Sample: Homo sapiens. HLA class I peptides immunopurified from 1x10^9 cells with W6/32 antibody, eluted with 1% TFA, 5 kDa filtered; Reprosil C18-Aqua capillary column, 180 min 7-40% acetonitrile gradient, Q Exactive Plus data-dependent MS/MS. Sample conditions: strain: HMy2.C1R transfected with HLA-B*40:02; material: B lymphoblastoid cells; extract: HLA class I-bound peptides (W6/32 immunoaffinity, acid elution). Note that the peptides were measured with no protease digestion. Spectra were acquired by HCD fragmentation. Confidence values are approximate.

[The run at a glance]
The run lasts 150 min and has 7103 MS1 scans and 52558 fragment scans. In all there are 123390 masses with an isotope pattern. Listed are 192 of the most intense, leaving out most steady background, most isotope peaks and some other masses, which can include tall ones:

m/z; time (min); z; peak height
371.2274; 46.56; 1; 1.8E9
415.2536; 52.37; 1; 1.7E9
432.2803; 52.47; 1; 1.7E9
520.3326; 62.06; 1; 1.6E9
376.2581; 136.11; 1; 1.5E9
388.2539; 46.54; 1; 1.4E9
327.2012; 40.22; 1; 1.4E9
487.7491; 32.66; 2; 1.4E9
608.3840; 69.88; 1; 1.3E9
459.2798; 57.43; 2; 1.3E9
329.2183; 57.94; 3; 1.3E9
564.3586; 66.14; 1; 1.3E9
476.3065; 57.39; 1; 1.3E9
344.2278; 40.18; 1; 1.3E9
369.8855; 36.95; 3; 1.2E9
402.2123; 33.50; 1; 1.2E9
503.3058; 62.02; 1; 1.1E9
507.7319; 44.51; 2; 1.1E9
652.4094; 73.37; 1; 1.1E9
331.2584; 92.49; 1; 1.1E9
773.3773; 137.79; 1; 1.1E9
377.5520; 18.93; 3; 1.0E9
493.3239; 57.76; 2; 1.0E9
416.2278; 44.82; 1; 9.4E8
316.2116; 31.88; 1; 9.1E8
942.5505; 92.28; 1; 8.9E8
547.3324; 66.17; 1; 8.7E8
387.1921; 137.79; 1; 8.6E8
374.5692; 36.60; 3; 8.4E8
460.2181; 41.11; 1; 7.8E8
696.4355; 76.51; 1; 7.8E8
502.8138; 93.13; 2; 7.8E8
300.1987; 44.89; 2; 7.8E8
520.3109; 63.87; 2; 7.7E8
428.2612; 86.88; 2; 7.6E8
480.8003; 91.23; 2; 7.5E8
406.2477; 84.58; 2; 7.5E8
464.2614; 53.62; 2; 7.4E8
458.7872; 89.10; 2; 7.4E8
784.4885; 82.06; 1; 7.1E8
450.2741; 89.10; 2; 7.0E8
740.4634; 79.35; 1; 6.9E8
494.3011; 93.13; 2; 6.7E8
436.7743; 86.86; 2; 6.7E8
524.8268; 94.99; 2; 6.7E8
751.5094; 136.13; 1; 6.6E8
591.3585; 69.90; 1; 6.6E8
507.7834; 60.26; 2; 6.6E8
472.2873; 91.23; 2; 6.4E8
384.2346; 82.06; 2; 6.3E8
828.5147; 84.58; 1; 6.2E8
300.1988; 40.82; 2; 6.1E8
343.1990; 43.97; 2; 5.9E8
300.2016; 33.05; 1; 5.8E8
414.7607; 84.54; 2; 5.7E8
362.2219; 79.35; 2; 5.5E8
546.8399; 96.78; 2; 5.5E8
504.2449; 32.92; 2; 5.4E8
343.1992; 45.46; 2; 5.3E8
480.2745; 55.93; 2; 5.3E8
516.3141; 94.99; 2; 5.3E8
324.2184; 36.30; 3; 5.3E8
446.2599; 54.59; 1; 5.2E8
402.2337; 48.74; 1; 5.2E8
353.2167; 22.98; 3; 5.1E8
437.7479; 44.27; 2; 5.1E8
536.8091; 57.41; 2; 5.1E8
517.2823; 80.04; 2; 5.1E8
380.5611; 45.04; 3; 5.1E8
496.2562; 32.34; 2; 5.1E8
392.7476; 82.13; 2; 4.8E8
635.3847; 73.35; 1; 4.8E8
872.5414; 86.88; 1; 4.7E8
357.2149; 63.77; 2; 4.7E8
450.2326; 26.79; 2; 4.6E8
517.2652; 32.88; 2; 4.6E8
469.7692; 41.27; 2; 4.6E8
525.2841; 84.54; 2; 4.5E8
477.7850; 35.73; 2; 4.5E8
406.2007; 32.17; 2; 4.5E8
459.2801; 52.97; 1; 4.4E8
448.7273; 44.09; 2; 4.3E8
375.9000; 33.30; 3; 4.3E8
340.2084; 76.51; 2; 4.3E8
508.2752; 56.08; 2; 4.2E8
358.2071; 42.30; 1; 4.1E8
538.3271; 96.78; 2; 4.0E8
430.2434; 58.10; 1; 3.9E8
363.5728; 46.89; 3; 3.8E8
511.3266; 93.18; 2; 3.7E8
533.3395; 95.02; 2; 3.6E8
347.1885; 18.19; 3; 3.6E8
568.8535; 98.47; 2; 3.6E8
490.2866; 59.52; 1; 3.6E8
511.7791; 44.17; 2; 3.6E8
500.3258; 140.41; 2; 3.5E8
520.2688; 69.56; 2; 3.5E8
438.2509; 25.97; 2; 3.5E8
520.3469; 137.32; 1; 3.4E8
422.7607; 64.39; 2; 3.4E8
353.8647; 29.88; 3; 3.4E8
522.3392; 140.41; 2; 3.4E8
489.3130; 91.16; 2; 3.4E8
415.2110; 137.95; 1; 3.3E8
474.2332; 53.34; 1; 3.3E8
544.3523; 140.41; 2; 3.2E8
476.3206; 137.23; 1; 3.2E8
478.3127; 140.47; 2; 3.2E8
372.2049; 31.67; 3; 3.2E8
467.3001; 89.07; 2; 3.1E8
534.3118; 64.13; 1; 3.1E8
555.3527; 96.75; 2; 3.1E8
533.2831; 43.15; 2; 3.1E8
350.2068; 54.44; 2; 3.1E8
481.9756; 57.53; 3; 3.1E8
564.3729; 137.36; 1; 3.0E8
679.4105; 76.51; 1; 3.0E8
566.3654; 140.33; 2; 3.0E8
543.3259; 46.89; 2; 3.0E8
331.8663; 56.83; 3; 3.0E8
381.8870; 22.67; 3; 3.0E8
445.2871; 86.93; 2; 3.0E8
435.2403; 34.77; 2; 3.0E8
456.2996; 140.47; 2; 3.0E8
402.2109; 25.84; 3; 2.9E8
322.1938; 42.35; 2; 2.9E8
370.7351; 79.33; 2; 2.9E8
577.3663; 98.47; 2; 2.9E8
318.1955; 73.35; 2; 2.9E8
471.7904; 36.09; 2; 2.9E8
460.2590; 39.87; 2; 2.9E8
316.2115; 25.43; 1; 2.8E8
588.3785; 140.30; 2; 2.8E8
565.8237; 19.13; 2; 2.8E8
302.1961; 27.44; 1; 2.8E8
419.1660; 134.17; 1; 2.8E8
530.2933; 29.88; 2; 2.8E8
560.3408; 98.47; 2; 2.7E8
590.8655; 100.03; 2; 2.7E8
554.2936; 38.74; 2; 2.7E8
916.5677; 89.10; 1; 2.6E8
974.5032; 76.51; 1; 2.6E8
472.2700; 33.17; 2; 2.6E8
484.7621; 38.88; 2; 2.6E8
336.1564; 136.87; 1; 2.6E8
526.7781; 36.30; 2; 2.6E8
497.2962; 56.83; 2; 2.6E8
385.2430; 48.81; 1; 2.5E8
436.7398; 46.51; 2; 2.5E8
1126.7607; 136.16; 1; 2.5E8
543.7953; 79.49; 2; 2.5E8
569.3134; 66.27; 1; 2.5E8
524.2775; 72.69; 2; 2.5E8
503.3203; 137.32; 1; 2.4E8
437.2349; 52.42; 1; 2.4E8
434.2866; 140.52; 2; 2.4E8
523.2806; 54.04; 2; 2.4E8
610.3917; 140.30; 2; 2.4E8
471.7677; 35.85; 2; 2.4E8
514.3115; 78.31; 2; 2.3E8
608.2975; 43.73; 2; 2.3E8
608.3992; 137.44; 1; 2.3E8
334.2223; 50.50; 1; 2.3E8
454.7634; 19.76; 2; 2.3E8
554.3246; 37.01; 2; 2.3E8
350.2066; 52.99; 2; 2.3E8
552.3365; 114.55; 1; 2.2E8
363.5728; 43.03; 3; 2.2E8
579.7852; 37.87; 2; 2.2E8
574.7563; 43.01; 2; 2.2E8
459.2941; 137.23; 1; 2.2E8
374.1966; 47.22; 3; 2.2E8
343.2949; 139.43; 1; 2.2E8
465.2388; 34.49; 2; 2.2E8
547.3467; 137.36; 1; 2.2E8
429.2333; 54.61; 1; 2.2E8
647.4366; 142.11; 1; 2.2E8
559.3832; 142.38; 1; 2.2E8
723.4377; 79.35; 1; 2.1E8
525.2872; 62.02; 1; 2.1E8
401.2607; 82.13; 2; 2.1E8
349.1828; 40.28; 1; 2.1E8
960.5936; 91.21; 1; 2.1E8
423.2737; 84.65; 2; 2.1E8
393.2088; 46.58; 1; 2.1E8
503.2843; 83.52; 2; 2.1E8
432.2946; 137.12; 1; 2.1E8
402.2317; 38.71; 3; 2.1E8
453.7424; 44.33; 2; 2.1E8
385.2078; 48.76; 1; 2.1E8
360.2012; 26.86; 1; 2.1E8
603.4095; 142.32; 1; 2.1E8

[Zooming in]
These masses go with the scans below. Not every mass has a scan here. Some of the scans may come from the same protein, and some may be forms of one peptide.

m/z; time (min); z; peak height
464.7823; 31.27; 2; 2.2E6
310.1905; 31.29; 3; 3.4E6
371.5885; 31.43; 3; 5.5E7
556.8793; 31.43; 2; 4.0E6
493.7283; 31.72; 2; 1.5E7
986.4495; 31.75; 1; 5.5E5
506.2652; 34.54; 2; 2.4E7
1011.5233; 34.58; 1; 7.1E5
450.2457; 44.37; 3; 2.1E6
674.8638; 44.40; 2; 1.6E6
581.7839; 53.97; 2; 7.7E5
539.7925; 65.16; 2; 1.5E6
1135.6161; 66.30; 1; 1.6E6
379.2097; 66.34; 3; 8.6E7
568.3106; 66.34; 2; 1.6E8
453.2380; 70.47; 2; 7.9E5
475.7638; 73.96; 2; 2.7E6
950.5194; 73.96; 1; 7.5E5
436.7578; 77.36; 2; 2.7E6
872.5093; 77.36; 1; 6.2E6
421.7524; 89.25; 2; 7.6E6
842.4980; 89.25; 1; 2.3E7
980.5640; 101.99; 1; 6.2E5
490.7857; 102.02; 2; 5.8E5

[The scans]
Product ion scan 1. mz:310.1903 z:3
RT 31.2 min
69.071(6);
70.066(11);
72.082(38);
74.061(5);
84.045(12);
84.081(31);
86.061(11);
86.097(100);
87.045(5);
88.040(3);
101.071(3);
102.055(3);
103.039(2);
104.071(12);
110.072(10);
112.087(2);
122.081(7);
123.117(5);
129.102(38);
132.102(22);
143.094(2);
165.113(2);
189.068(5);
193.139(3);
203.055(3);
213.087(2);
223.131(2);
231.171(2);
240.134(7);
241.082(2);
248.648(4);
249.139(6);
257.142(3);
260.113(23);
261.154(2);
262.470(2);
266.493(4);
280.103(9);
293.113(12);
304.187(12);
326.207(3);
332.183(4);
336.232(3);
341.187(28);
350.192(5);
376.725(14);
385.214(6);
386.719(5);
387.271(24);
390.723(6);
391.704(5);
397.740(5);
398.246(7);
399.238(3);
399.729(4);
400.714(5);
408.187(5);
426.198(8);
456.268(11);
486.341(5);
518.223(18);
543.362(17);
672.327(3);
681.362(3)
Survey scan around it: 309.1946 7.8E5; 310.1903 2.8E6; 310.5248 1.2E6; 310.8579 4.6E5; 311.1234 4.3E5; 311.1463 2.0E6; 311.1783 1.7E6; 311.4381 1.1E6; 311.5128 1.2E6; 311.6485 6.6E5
Leading candidate: QEKGVRVL
Chance of being right: 0.99
Source protein: Actin-related protein 2 (ACTR2, P61160)
Peak assignments: immonium V at 72.08; immonium E-H2O at 84.05; immonium K-NH3 at 84.08; immonium L/I at 86.10; a1 at 101.07; immonium E at 102.06; immonium R-NH3 at 112.09; y1 at 132.10; y2 at 231.17; b2-NH3 at 241.08; p-H2O^3+ at 304.19; y6^2+ at 336.23; b6-NH3^2+ at 341.19; y3 at 387.27; b7-NH3^2+ at 390.72; b7^2+ at 399.24; b4-NH3 at 426.20; y4 at 486.34; y5 at 543.36; b6-NH3 at 681.36

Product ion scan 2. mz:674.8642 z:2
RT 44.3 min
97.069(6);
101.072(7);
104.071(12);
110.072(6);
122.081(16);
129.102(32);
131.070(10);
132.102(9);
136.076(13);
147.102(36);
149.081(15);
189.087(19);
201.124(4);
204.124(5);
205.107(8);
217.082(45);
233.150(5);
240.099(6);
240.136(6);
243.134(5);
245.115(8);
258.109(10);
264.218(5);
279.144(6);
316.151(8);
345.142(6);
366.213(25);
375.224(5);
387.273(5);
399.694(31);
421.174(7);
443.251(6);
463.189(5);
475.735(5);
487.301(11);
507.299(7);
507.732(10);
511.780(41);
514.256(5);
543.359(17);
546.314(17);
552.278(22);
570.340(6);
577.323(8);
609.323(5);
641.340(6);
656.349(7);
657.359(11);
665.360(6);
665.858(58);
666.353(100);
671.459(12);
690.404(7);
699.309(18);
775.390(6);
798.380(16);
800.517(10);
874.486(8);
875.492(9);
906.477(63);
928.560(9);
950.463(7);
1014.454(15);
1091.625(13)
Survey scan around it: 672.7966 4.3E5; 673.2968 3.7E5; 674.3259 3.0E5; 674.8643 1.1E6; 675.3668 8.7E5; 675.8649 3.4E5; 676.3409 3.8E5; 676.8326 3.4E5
Against scan 1, this peptide measures about 420.16 Da heavier. The peaks in common include that scan's y1, y3 and y5. Shifted by that mass, divided by the ion's charge: that scan's b7^2+ to 609.32 (b10^2+ here), y6^2+ to 546.31 (y9^2+ here).
Leading candidate: QEYQEKGVRVL
Chance of being right: 0.99
Source protein: Actin-related protein 2 (ACTR2, P61160)
Peak assignments: a1 at 101.07; y1 at 132.10; immonium Y at 136.08; b2-H2O at 240.10; b2 at 258.11; y3 at 387.27; b3 at 421.17; y5 at 543.36; y9^2+ at 546.31; b10^2+ at 609.32; p-H2O^2+ at 665.86; p-NH3^2+ at 666.35; y6 at 671.46; y8 at 928.56; y9 at 1091.63

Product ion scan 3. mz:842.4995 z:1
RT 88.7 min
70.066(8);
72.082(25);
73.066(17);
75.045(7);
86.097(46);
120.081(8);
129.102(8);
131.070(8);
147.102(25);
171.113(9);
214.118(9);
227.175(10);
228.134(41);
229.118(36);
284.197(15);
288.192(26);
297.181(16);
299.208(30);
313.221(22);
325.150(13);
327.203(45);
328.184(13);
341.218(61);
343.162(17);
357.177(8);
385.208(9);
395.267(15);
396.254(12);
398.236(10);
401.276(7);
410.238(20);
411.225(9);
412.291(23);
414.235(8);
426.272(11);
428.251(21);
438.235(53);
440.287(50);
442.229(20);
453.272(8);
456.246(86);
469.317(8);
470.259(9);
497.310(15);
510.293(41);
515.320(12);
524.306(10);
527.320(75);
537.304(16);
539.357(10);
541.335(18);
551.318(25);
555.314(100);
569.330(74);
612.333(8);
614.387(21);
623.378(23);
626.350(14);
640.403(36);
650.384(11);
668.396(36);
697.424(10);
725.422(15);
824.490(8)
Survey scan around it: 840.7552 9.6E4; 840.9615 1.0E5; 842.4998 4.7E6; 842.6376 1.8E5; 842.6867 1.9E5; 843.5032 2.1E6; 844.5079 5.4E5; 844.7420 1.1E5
Leading candidate: VEVGGLLGV
Chance of being right: 0.99
Source protein: Protein ILRUN (ILRUN, Q9H6K1)
Peak assignments: immonium V at 72.08; immonium L/I at 86.10; int VGG at 214.12; int GGL at 228.13; b2 at 229.12; int GLL at 284.20; y3 at 288.19; int VGGL at 327.20; b3 at 328.18; int GGLL at 341.22; int EVGG at 343.16; b4 at 385.21; y4 at 401.28; a5 at 414.24; b5 at 442.23; y6 at 515.32; a6 at 527.32; b6-H2O at 537.30; b6 at 555.31; y7 at 614.39; a7 at 640.40; b7-H2O at 650.38; b7 at 668.40; a8 at 697.42; b8 at 725.42; p-H2O at 824.49

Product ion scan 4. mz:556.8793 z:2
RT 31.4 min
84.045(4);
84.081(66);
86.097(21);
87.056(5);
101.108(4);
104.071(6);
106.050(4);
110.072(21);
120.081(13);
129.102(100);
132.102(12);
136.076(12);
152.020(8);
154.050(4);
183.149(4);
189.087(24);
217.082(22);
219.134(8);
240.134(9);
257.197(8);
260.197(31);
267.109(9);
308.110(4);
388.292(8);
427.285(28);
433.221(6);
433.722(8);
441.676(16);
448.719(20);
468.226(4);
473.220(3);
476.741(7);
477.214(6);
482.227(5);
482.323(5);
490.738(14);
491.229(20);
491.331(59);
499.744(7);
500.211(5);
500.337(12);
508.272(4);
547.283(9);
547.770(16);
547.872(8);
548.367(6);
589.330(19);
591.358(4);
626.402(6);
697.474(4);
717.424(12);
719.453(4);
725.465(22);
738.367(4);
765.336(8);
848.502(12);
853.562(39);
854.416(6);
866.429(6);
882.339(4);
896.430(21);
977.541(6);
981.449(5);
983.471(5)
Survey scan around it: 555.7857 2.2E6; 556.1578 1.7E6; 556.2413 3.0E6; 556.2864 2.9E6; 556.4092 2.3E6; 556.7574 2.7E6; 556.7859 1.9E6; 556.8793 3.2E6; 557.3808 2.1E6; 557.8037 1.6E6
Leading candidate: RDIKIVKKL
Chance of being right: 0.95
Source protein: T-complex protein 1 subunit delta (CCT4, P50991)
Peak assignments: immonium K-NH3 at 84.08; immonium L/I at 86.10; immonium K at 101.11; y1 at 132.10; y2 at 260.20; y3 at 388.29; b7^2+ at 427.29; b8-H2O^2+ at 482.32; b8^2+ at 491.33; p-H2O^2+ at 547.87; p-NH3^2+ at 548.37; b5 at 626.40; a6 at 697.47; b6 at 725.47; b7 at 853.56
Probably co-isolated: HEEKVFRAV, charge 2, m/z 557.80; its peaks: b2 at 267.11; y5 at 591.36; y6 at 719.45; y7 at 848.50; y8 at 977.54

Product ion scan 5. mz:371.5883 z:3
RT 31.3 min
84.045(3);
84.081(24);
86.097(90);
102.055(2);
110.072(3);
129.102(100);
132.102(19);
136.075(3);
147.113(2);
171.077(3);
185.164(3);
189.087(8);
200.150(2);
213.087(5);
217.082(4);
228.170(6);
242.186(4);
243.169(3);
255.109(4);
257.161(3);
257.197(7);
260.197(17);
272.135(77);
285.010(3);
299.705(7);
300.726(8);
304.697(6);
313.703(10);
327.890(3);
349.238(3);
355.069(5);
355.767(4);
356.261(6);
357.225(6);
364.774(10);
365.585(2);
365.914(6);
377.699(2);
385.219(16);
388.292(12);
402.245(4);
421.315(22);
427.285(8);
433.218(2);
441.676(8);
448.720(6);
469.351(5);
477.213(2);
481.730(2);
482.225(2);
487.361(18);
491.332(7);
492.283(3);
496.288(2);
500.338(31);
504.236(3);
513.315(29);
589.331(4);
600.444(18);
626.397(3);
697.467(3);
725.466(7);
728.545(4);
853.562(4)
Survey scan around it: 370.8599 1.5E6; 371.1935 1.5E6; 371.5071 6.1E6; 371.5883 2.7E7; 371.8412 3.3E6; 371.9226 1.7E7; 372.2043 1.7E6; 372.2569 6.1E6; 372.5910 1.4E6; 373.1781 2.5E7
Same neutral mass as scan 4, at another charge and at about the same time. The peaks in common include scan 4's b5, b6, b7, b7^2+, b8^2+, y1, y2 and y3.
Leading candidate: RDIKIVKKL
Chance of being right: 0.99
Source protein: T-complex protein 1 subunit delta (CCT4, P50991)
Peak assignments: immonium K-NH3 at 84.08; immonium L/I at 86.10; y1 at 132.10; int VK at 228.17; y2-H2O at 242.19; y2-NH3 at 243.17; b2-NH3 at 255.11; b4^2+ at 257.16; int KK at 257.20; y2 at 260.20; b2 at 272.14; y5^2+ at 300.73; b5-H2O^2+ at 304.70; b5^2+ at 313.70; y6-NH3^2+ at 356.26; a3 at 357.23; y6^2+ at 364.77; p-H2O^3+ at 365.59; p-NH3^3+ at 365.91; b3 at 385.22; y3 at 388.29; y7^2+ at 421.32; b7^2+ at 427.29; y4-H2O at 469.35; y4 at 487.36; b8^2+ at 491.33; b4-NH3 at 496.29; b4 at 513.32; y5 at 600.44; b5 at 626.40; a6 at 697.47; b6 at 725.47; y6 at 728.55; b7 at 853.56

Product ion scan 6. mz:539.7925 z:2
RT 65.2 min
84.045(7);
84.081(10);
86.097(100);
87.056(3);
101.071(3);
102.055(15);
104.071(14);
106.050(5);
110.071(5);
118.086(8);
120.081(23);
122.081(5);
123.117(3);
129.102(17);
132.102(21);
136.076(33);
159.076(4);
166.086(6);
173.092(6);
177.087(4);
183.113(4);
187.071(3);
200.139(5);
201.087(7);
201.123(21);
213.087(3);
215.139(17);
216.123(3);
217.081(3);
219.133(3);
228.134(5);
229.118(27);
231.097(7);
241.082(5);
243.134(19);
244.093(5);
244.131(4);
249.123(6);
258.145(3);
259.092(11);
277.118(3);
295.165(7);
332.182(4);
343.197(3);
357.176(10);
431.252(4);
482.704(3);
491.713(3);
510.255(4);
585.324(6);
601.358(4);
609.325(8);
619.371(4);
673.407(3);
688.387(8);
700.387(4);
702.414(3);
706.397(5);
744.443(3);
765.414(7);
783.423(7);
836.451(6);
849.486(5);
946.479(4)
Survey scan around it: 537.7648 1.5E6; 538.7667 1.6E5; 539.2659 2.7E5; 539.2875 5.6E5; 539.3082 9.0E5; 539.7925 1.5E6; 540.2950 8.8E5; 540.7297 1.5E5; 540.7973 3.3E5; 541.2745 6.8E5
Leading candidate: IENIVDKTF
Chance of being right: 0.99
Source protein: Large subunit GTPase 1 homolog (LSG1, Q9H089)
Peak assignments: immonium E-H2O at 84.05; immonium K-NH3 at 84.08; immonium L/I at 86.10; immonium N at 87.06; immonium E at 102.06; immonium F at 120.08; y1 at 166.09; a2 at 215.14; b2 at 243.13; y2-H2O at 249.12; int VDK at 343.20; b3 at 357.18; y4 at 510.26; y5 at 609.33; y7 at 836.45

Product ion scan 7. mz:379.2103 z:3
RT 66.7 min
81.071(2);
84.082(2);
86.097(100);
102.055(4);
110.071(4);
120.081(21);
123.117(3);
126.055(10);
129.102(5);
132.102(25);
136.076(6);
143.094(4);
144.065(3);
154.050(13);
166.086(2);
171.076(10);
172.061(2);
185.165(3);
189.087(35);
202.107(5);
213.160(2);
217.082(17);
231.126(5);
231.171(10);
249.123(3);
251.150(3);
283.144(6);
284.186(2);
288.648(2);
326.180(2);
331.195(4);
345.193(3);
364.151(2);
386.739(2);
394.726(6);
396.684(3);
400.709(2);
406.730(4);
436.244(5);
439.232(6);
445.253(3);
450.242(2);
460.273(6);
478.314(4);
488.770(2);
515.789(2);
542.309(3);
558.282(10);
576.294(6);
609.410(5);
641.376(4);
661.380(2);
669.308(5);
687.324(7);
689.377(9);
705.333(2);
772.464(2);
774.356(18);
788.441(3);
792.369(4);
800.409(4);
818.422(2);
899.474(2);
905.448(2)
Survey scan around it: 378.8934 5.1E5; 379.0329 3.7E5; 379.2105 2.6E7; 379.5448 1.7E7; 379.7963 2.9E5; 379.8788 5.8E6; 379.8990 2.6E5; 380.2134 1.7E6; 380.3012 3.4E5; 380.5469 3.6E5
Leading candidate: SEFYKHIVL
Chance of being right: 0.99
Source protein: Actin-related protein 2 (ACTR2, P61160)
Peak assignments: immonium K-NH3 at 84.08; immonium L/I at 86.10; immonium E at 102.06; immonium H at 110.07; immonium F at 120.08; y1 at 132.10; immonium Y at 136.08; a2 at 189.09; y2-H2O at 213.16; b2 at 217.08; y2 at 231.17; int HI at 251.15; b3 at 364.15; y6^2+ at 386.74; b6^2+ at 396.68; int FYK at 439.23; y7^2+ at 460.27; int KHIV at 478.31; y8-H2O^2+ at 515.79; int YKHI at 542.31; int FYKH at 576.29; y5 at 609.41; b6-H2O at 774.36; b6 at 792.37; b7 at 905.45

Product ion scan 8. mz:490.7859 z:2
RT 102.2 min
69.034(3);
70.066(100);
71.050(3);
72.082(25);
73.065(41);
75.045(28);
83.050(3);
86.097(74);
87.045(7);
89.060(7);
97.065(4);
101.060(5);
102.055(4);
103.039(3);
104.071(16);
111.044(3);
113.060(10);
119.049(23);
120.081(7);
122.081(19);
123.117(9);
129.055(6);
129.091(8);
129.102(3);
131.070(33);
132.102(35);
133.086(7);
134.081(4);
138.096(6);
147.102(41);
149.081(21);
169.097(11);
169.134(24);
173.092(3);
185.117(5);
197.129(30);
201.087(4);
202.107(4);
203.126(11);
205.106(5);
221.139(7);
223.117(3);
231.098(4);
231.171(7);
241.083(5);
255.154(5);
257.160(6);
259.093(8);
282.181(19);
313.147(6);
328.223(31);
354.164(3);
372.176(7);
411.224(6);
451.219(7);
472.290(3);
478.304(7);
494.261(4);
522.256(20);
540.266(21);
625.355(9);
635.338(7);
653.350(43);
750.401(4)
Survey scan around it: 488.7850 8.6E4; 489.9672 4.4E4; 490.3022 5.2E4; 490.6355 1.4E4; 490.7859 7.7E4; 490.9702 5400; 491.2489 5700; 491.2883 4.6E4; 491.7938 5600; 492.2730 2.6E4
Leading candidate: EELPALPVL
Chance of being right: 0.99
Source protein: Mitogen-activated protein kinase-binding protein 1 (MAPKBP1, O60336)
Peak assignments: immonium P at 70.07; immonium V at 72.08; immonium L/I at 86.10; a1 at 102.06; y1 at 132.10; int PA at 169.10; int PV-CO at 169.13; int PV at 197.13; a2 at 231.10; y2 at 231.17; b2-H2O at 241.08; b2 at 259.09; int LPA at 282.18; y3 at 328.22; b3-H2O at 354.16; b3 at 372.18; int ELPA at 411.22; b4-H2O at 451.22; int PALPV at 478.30; b5-H2O at 522.26; b5 at 540.27; a6 at 625.36; b6-H2O at 635.34; b6 at 653.35; b7 at 750.40

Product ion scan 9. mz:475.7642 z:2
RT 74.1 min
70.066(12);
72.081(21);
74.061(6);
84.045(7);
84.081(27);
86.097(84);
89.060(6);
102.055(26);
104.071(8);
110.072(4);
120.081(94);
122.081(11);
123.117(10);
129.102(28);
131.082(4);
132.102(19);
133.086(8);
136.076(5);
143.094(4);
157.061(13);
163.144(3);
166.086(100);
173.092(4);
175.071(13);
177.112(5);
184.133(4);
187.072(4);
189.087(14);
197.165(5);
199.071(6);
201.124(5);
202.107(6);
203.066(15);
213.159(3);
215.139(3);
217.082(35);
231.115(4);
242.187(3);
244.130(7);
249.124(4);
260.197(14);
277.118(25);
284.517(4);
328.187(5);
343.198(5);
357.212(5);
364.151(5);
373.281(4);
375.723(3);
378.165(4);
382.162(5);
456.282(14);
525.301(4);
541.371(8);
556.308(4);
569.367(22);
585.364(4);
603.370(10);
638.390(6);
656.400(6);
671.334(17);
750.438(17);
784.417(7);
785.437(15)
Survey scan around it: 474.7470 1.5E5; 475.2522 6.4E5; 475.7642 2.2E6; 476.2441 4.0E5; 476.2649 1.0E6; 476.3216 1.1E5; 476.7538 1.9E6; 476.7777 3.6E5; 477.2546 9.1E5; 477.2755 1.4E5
Leading candidate: KDVLISEF
Chance of being right: 0.99
Source protein: Protein ILRUN (ILRUN, Q9H6K1)
Peak assignments: immonium V at 72.08; immonium E-H2O at 84.05; immonium K-NH3 at 84.08; immonium L/I at 86.10; immonium E at 102.06; immonium F at 120.08; y1 at 166.09; int SE-CO at 189.09; int SE-H2O at 199.07; int IS at 201.12; int VL at 213.16; int SE at 217.08; b2 at 244.13; y2-H2O at 277.12; int DVL at 328.19; b3 at 343.20; y3-H2O at 364.15; y3 at 382.16; b4 at 456.28; a5 at 541.37; b5 at 569.37; b6-H2O at 638.39; b6 at 656.40; b7 at 785.44

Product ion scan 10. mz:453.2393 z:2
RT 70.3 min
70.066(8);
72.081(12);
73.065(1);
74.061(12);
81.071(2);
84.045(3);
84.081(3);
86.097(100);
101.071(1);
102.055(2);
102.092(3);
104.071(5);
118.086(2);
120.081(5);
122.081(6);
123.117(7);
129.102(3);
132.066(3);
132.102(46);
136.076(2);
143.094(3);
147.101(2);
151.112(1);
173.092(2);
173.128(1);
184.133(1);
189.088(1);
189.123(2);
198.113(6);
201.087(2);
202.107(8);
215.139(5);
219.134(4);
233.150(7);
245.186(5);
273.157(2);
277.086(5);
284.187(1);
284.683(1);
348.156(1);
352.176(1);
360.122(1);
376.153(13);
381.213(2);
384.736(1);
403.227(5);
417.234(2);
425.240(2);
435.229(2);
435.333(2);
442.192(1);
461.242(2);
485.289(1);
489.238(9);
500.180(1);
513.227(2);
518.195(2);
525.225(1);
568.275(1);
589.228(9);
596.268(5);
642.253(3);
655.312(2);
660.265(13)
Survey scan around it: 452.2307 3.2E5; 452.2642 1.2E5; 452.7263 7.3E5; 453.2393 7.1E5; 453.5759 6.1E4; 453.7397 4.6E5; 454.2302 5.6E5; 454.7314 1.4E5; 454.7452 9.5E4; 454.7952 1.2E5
Leading candidate: M(ox)EVIPSTL
Chance of being right: 0.90
Source protein: T-complex protein 1 subunit delta (CCT4, P50991)
Peak assignments: immonium P at 70.07; immonium V at 72.08; immonium T at 74.06; immonium E-H2O at 84.05; immonium L/I at 86.10; immonium E at 102.06; y1 at 132.10; int ST at 189.09; y2-H2O at 215.14; y2 at 233.15; b2 at 277.09; a3 at 348.16; b3 at 376.15; y4 at 417.23; b4-CH4SO at 425.24; a4 at 461.24; b4 at 489.24; b5-H2O at 568.28; b6-H2O at 655.31

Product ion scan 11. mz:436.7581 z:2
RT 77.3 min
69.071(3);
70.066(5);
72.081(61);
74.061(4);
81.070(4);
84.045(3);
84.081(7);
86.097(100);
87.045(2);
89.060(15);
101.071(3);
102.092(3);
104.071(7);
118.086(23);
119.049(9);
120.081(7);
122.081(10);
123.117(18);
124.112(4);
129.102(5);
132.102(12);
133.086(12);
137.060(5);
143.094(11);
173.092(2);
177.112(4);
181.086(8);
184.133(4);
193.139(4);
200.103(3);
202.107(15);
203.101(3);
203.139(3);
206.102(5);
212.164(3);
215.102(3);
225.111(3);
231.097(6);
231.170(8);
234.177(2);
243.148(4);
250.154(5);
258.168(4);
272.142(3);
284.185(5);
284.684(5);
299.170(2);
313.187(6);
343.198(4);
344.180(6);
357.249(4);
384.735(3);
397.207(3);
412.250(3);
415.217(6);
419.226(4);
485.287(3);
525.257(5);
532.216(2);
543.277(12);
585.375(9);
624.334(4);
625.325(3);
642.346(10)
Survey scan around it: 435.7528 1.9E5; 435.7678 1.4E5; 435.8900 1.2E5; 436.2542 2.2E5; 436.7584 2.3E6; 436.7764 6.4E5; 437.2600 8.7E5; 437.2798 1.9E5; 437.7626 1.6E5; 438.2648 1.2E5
Leading candidate: TELAQVIV
Chance of being right: 0.90
Source protein: Cytokine-like nuclear factor N-PAC (GLYR1, Q49A26)
Peak assignments: immonium V at 72.08; a1 at 74.06; immonium E-H2O at 84.05; immonium L/I at 86.10; immonium Q at 101.07; y1 at 118.09; int AQ at 200.10; a2 at 203.10; b2 at 231.10; y2 at 231.17; int AQV at 299.17; int LAQ at 313.19; b3 at 344.18; b4-H2O at 397.21; b4 at 415.22; b5 at 543.28; b6-H2O at 624.33; b6-NH3 at 625.33; b6 at 642.35

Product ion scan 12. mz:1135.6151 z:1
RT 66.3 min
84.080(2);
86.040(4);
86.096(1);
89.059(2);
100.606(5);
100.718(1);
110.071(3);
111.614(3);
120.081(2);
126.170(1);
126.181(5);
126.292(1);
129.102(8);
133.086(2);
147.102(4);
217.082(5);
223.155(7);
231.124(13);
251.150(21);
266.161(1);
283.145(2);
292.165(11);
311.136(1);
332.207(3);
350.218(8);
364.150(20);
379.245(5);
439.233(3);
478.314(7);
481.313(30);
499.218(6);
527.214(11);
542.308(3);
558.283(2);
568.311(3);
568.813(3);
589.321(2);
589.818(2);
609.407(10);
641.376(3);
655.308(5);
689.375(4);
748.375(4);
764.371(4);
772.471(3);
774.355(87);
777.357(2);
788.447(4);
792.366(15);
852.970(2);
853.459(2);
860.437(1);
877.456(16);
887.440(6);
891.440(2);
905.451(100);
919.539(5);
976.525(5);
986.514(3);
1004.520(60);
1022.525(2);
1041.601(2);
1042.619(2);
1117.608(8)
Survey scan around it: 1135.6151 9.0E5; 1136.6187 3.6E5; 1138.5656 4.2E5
The same neutral mass as scan 7, at another charge and at about the same time. Recurring here: scan 7's b2, b3, b6, b7 and y5.
Leading candidate: SEFYKHIVL
Chance of being right: 0.99
Source protein: Actin-related protein 2 (ACTR2, P61160)
Peak assignments: immonium K-NH3 at 84.08; immonium L/I at 86.10; immonium H at 110.07; immonium F at 120.08; b2 at 217.08; int HI-CO at 223.16; int HI at 251.15; int KH at 266.16; int FY-CO at 283.15; int YK at 292.17; int FY at 311.14; int HIV at 350.22; b3 at 364.15; int KHI at 379.25; int FYK at 439.23; int KHIV at 478.31; y4 at 481.31; a4 at 499.22; b4 at 527.21; int YKHI at 542.31; y5 at 609.41; b5 at 655.31; a6 at 764.37; y6 at 772.47; b6-H2O at 774.36; b6 at 792.37; a7 at 877.46; b7-H2O at 887.44; b7 at 905.45; y7 at 919.54; a8 at 976.53; b8-H2O at 986.51; b8 at 1004.52; p-H2O at 1117.61

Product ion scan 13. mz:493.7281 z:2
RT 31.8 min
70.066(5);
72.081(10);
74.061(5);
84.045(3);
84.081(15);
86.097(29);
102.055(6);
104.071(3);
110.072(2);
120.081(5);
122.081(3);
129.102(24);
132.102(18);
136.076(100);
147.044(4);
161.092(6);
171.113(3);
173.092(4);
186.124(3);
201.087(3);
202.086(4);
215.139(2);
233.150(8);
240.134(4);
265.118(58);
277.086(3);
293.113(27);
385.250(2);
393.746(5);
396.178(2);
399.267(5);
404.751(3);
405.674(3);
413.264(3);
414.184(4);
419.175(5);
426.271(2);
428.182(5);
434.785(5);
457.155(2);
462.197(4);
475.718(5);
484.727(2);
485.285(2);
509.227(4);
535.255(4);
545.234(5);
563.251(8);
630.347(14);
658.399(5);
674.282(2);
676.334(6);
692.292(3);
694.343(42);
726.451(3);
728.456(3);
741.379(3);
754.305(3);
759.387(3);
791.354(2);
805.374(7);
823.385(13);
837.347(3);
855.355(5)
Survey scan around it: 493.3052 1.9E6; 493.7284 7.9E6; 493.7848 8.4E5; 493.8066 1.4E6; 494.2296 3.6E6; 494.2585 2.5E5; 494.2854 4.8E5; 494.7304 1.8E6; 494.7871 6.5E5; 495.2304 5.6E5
Leading candidate: YEGKM(ox)ETL
Chance of being right: 0.99
Source protein: E3 ubiquitin-protein ligase CBL (CBL, P22681)
Peak assignments: immonium T at 74.06; immonium E-H2O at 84.05; immonium K-NH3 at 84.08; immonium L/I at 86.10; immonium E at 102.06; y1 at 132.10; immonium Y at 136.08; int GK at 186.12; y2-H2O at 215.14; y2 at 233.15; a2 at 265.12; int M(ox)E at 277.09; b2 at 293.11; b7-H2O^2+ at 419.18; b7^2+ at 428.18; p-H2O^2+ at 484.73; y4 at 509.23; y6-CH4SO at 630.35; y6-H2O at 676.33; y6 at 694.34; b6 at 754.31; y7-CH4SO at 759.39; b7-CH4SO at 791.35; y7-H2O at 805.37; y7 at 823.39; b7-H2O at 837.35; b7 at 855.36

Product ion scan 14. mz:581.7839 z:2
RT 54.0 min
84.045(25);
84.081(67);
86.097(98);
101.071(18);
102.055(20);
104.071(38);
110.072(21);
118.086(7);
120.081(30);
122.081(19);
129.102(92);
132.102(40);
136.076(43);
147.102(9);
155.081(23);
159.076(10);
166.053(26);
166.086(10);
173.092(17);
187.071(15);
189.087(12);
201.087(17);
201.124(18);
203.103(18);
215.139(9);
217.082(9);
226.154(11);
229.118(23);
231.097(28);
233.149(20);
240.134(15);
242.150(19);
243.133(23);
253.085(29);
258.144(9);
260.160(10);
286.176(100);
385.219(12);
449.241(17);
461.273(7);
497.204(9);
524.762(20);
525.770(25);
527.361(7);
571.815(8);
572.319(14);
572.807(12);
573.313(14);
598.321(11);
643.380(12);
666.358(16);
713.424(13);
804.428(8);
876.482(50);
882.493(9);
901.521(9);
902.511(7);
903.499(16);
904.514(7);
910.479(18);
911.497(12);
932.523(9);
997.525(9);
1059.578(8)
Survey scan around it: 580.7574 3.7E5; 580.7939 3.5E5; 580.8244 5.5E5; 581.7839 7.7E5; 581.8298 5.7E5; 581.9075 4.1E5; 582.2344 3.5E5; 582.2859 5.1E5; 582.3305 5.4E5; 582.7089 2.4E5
Leading candidate: VERPPSPFSM(ox)
Chance of being right: 0.80
Source protein: E3 ubiquitin-protein ligase CBL (CBL, P22681), if the peptide is right
Peak assignments: immonium E-H2O at 84.05; immonium E at 102.06; immonium F at 120.08; y1 at 166.05; y2-CH4SO at 189.09; a2 at 201.12; b2 at 229.12; y2 at 253.09; b3 at 385.22; y4 at 497.20; b6 at 666.36; b8 at 910.48

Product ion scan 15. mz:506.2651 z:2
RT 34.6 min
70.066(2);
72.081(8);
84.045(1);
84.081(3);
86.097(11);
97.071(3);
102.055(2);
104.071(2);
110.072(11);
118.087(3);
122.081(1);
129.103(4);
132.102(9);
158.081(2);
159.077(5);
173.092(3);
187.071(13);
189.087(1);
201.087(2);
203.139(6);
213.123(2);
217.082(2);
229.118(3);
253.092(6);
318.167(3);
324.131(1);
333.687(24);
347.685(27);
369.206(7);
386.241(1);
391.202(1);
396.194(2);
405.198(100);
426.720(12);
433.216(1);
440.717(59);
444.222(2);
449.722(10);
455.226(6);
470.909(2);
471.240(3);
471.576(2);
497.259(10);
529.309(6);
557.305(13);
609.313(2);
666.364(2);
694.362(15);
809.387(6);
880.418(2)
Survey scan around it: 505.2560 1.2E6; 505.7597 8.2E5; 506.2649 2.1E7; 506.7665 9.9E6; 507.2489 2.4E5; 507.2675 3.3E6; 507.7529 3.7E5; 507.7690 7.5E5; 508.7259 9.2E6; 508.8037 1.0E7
Leading candidate: AERSLHDAL
Chance of being right: 0.50
Close rivals: AERSIHDAL - 0.50
The I/L forms fit the peaks equally well.
Source protein: T-complex protein 1 subunit delta (CCT4, P50991) (or a close relative)
Peak assignments (best match): immonium E-H2O at 84.05; immonium L/I at 86.10; immonium E at 102.06; immonium H at 110.07; y1 at 132.10; int DA-CO at 159.08; a2 at 173.09; int DA at 187.07; b2 at 201.09; y2 at 203.14; int HD at 253.09; y3 at 318.17; int HDA at 324.13; b6^2+ at 347.69; b7-H2O^2+ at 396.19; b7^2+ at 405.20; b8^2+ at 440.72; b4 at 444.22; y4 at 455.23; p-H2O^2+ at 497.26; a5 at 529.31; b5 at 557.31; a6 at 666.36; b6 at 694.36; b7 at 809.39

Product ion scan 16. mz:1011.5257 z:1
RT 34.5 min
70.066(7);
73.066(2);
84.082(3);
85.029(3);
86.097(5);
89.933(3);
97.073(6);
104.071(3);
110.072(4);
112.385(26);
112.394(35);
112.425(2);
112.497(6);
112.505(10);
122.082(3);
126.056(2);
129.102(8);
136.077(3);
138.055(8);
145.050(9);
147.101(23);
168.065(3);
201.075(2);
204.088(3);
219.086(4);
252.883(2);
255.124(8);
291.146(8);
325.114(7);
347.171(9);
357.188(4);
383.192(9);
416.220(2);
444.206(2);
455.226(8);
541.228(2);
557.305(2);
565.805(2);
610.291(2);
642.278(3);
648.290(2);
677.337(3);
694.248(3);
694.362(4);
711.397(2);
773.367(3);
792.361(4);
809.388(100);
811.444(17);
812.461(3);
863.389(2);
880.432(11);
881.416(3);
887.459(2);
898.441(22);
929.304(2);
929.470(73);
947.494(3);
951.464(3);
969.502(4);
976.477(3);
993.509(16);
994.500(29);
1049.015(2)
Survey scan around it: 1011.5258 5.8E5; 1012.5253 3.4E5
Leading candidate: AERSLHDAL
Chance of being right: 0.50
Close rivals: AERSIHDAL - 0.50
The I/L forms fit the peaks equally well.
Source protein: T-complex protein 1 subunit delta (CCT4, P50991) (or a close relative)
Peak assignments (best match): immonium L/I at 86.10; immonium H at 110.07; b3 at 357.19; y4 at 455.23; b5 at 557.31; b6-NH3 at 677.34; b6 at 694.36; b7-NH3 at 792.36; b7 at 809.39; y7 at 811.44; b8-NH3 at 863.39; b8 at 880.43; p-H2O at 993.51; p-NH3 at 994.50

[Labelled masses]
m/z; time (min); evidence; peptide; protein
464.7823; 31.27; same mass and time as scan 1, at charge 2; QEKGVRVL; ACTR2
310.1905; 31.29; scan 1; QEKGVRVL; ACTR2
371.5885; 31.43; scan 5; RDIKIVKKL; CCT4
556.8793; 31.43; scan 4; RDIKIVKKL; CCT4
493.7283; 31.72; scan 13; YEGKM(ox)ETL; CBL
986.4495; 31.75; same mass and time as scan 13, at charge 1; YEGKM(ox)ETL; CBL
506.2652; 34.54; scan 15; AERSLHDAL (I or L uncertain); CCT4 (or a close relative)
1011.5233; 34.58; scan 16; AERSLHDAL (I or L uncertain); CCT4 (or a close relative)
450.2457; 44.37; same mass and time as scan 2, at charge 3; QEYQEKGVRVL; ACTR2
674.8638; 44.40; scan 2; QEYQEKGVRVL; ACTR2
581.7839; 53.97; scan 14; VERPPSPFSM(ox) (uncertain); CBL, if the peptide is right
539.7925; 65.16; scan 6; IENIVDKTF; LSG1
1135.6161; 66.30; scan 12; SEFYKHIVL; ACTR2
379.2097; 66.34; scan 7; SEFYKHIVL; ACTR2
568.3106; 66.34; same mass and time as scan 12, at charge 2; SEFYKHIVL; ACTR2
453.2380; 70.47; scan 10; M(ox)EVIPSTL; CCT4
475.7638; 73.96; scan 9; KDVLISEF; ILRUN
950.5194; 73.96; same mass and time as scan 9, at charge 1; KDVLISEF; ILRUN
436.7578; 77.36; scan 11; TELAQVIV; GLYR1
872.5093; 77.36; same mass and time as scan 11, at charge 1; TELAQVIV; GLYR1
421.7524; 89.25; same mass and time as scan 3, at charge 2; VEVGGLLGV; ILRUN
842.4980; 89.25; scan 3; VEVGGLLGV; ILRUN
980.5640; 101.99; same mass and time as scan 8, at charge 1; EELPALPVL; MAPKBP1
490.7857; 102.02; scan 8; EELPALPVL; MAPKBP1

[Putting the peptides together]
- Scans 1, 2, 7 and 12: 3 peptides of Actin-related protein 2 (ACTR2, P61160). These scans cover residues 295-303 and 376-386 of its 394 residues.
- Scans 3 and 9: 2 peptides of Protein ILRUN (ILRUN, Q9H6K1). These scans cover residues 24-31 and 179-187 of its 298 residues.
- Scans 4, 5, 10, 15 and 16: 3 peptides of T-complex protein 1 subunit delta (CCT4, P50991). These scans cover residues 206-214, 401-409 and 458-465 of its 539 residues. 1 of the peptides could also come from a close relative.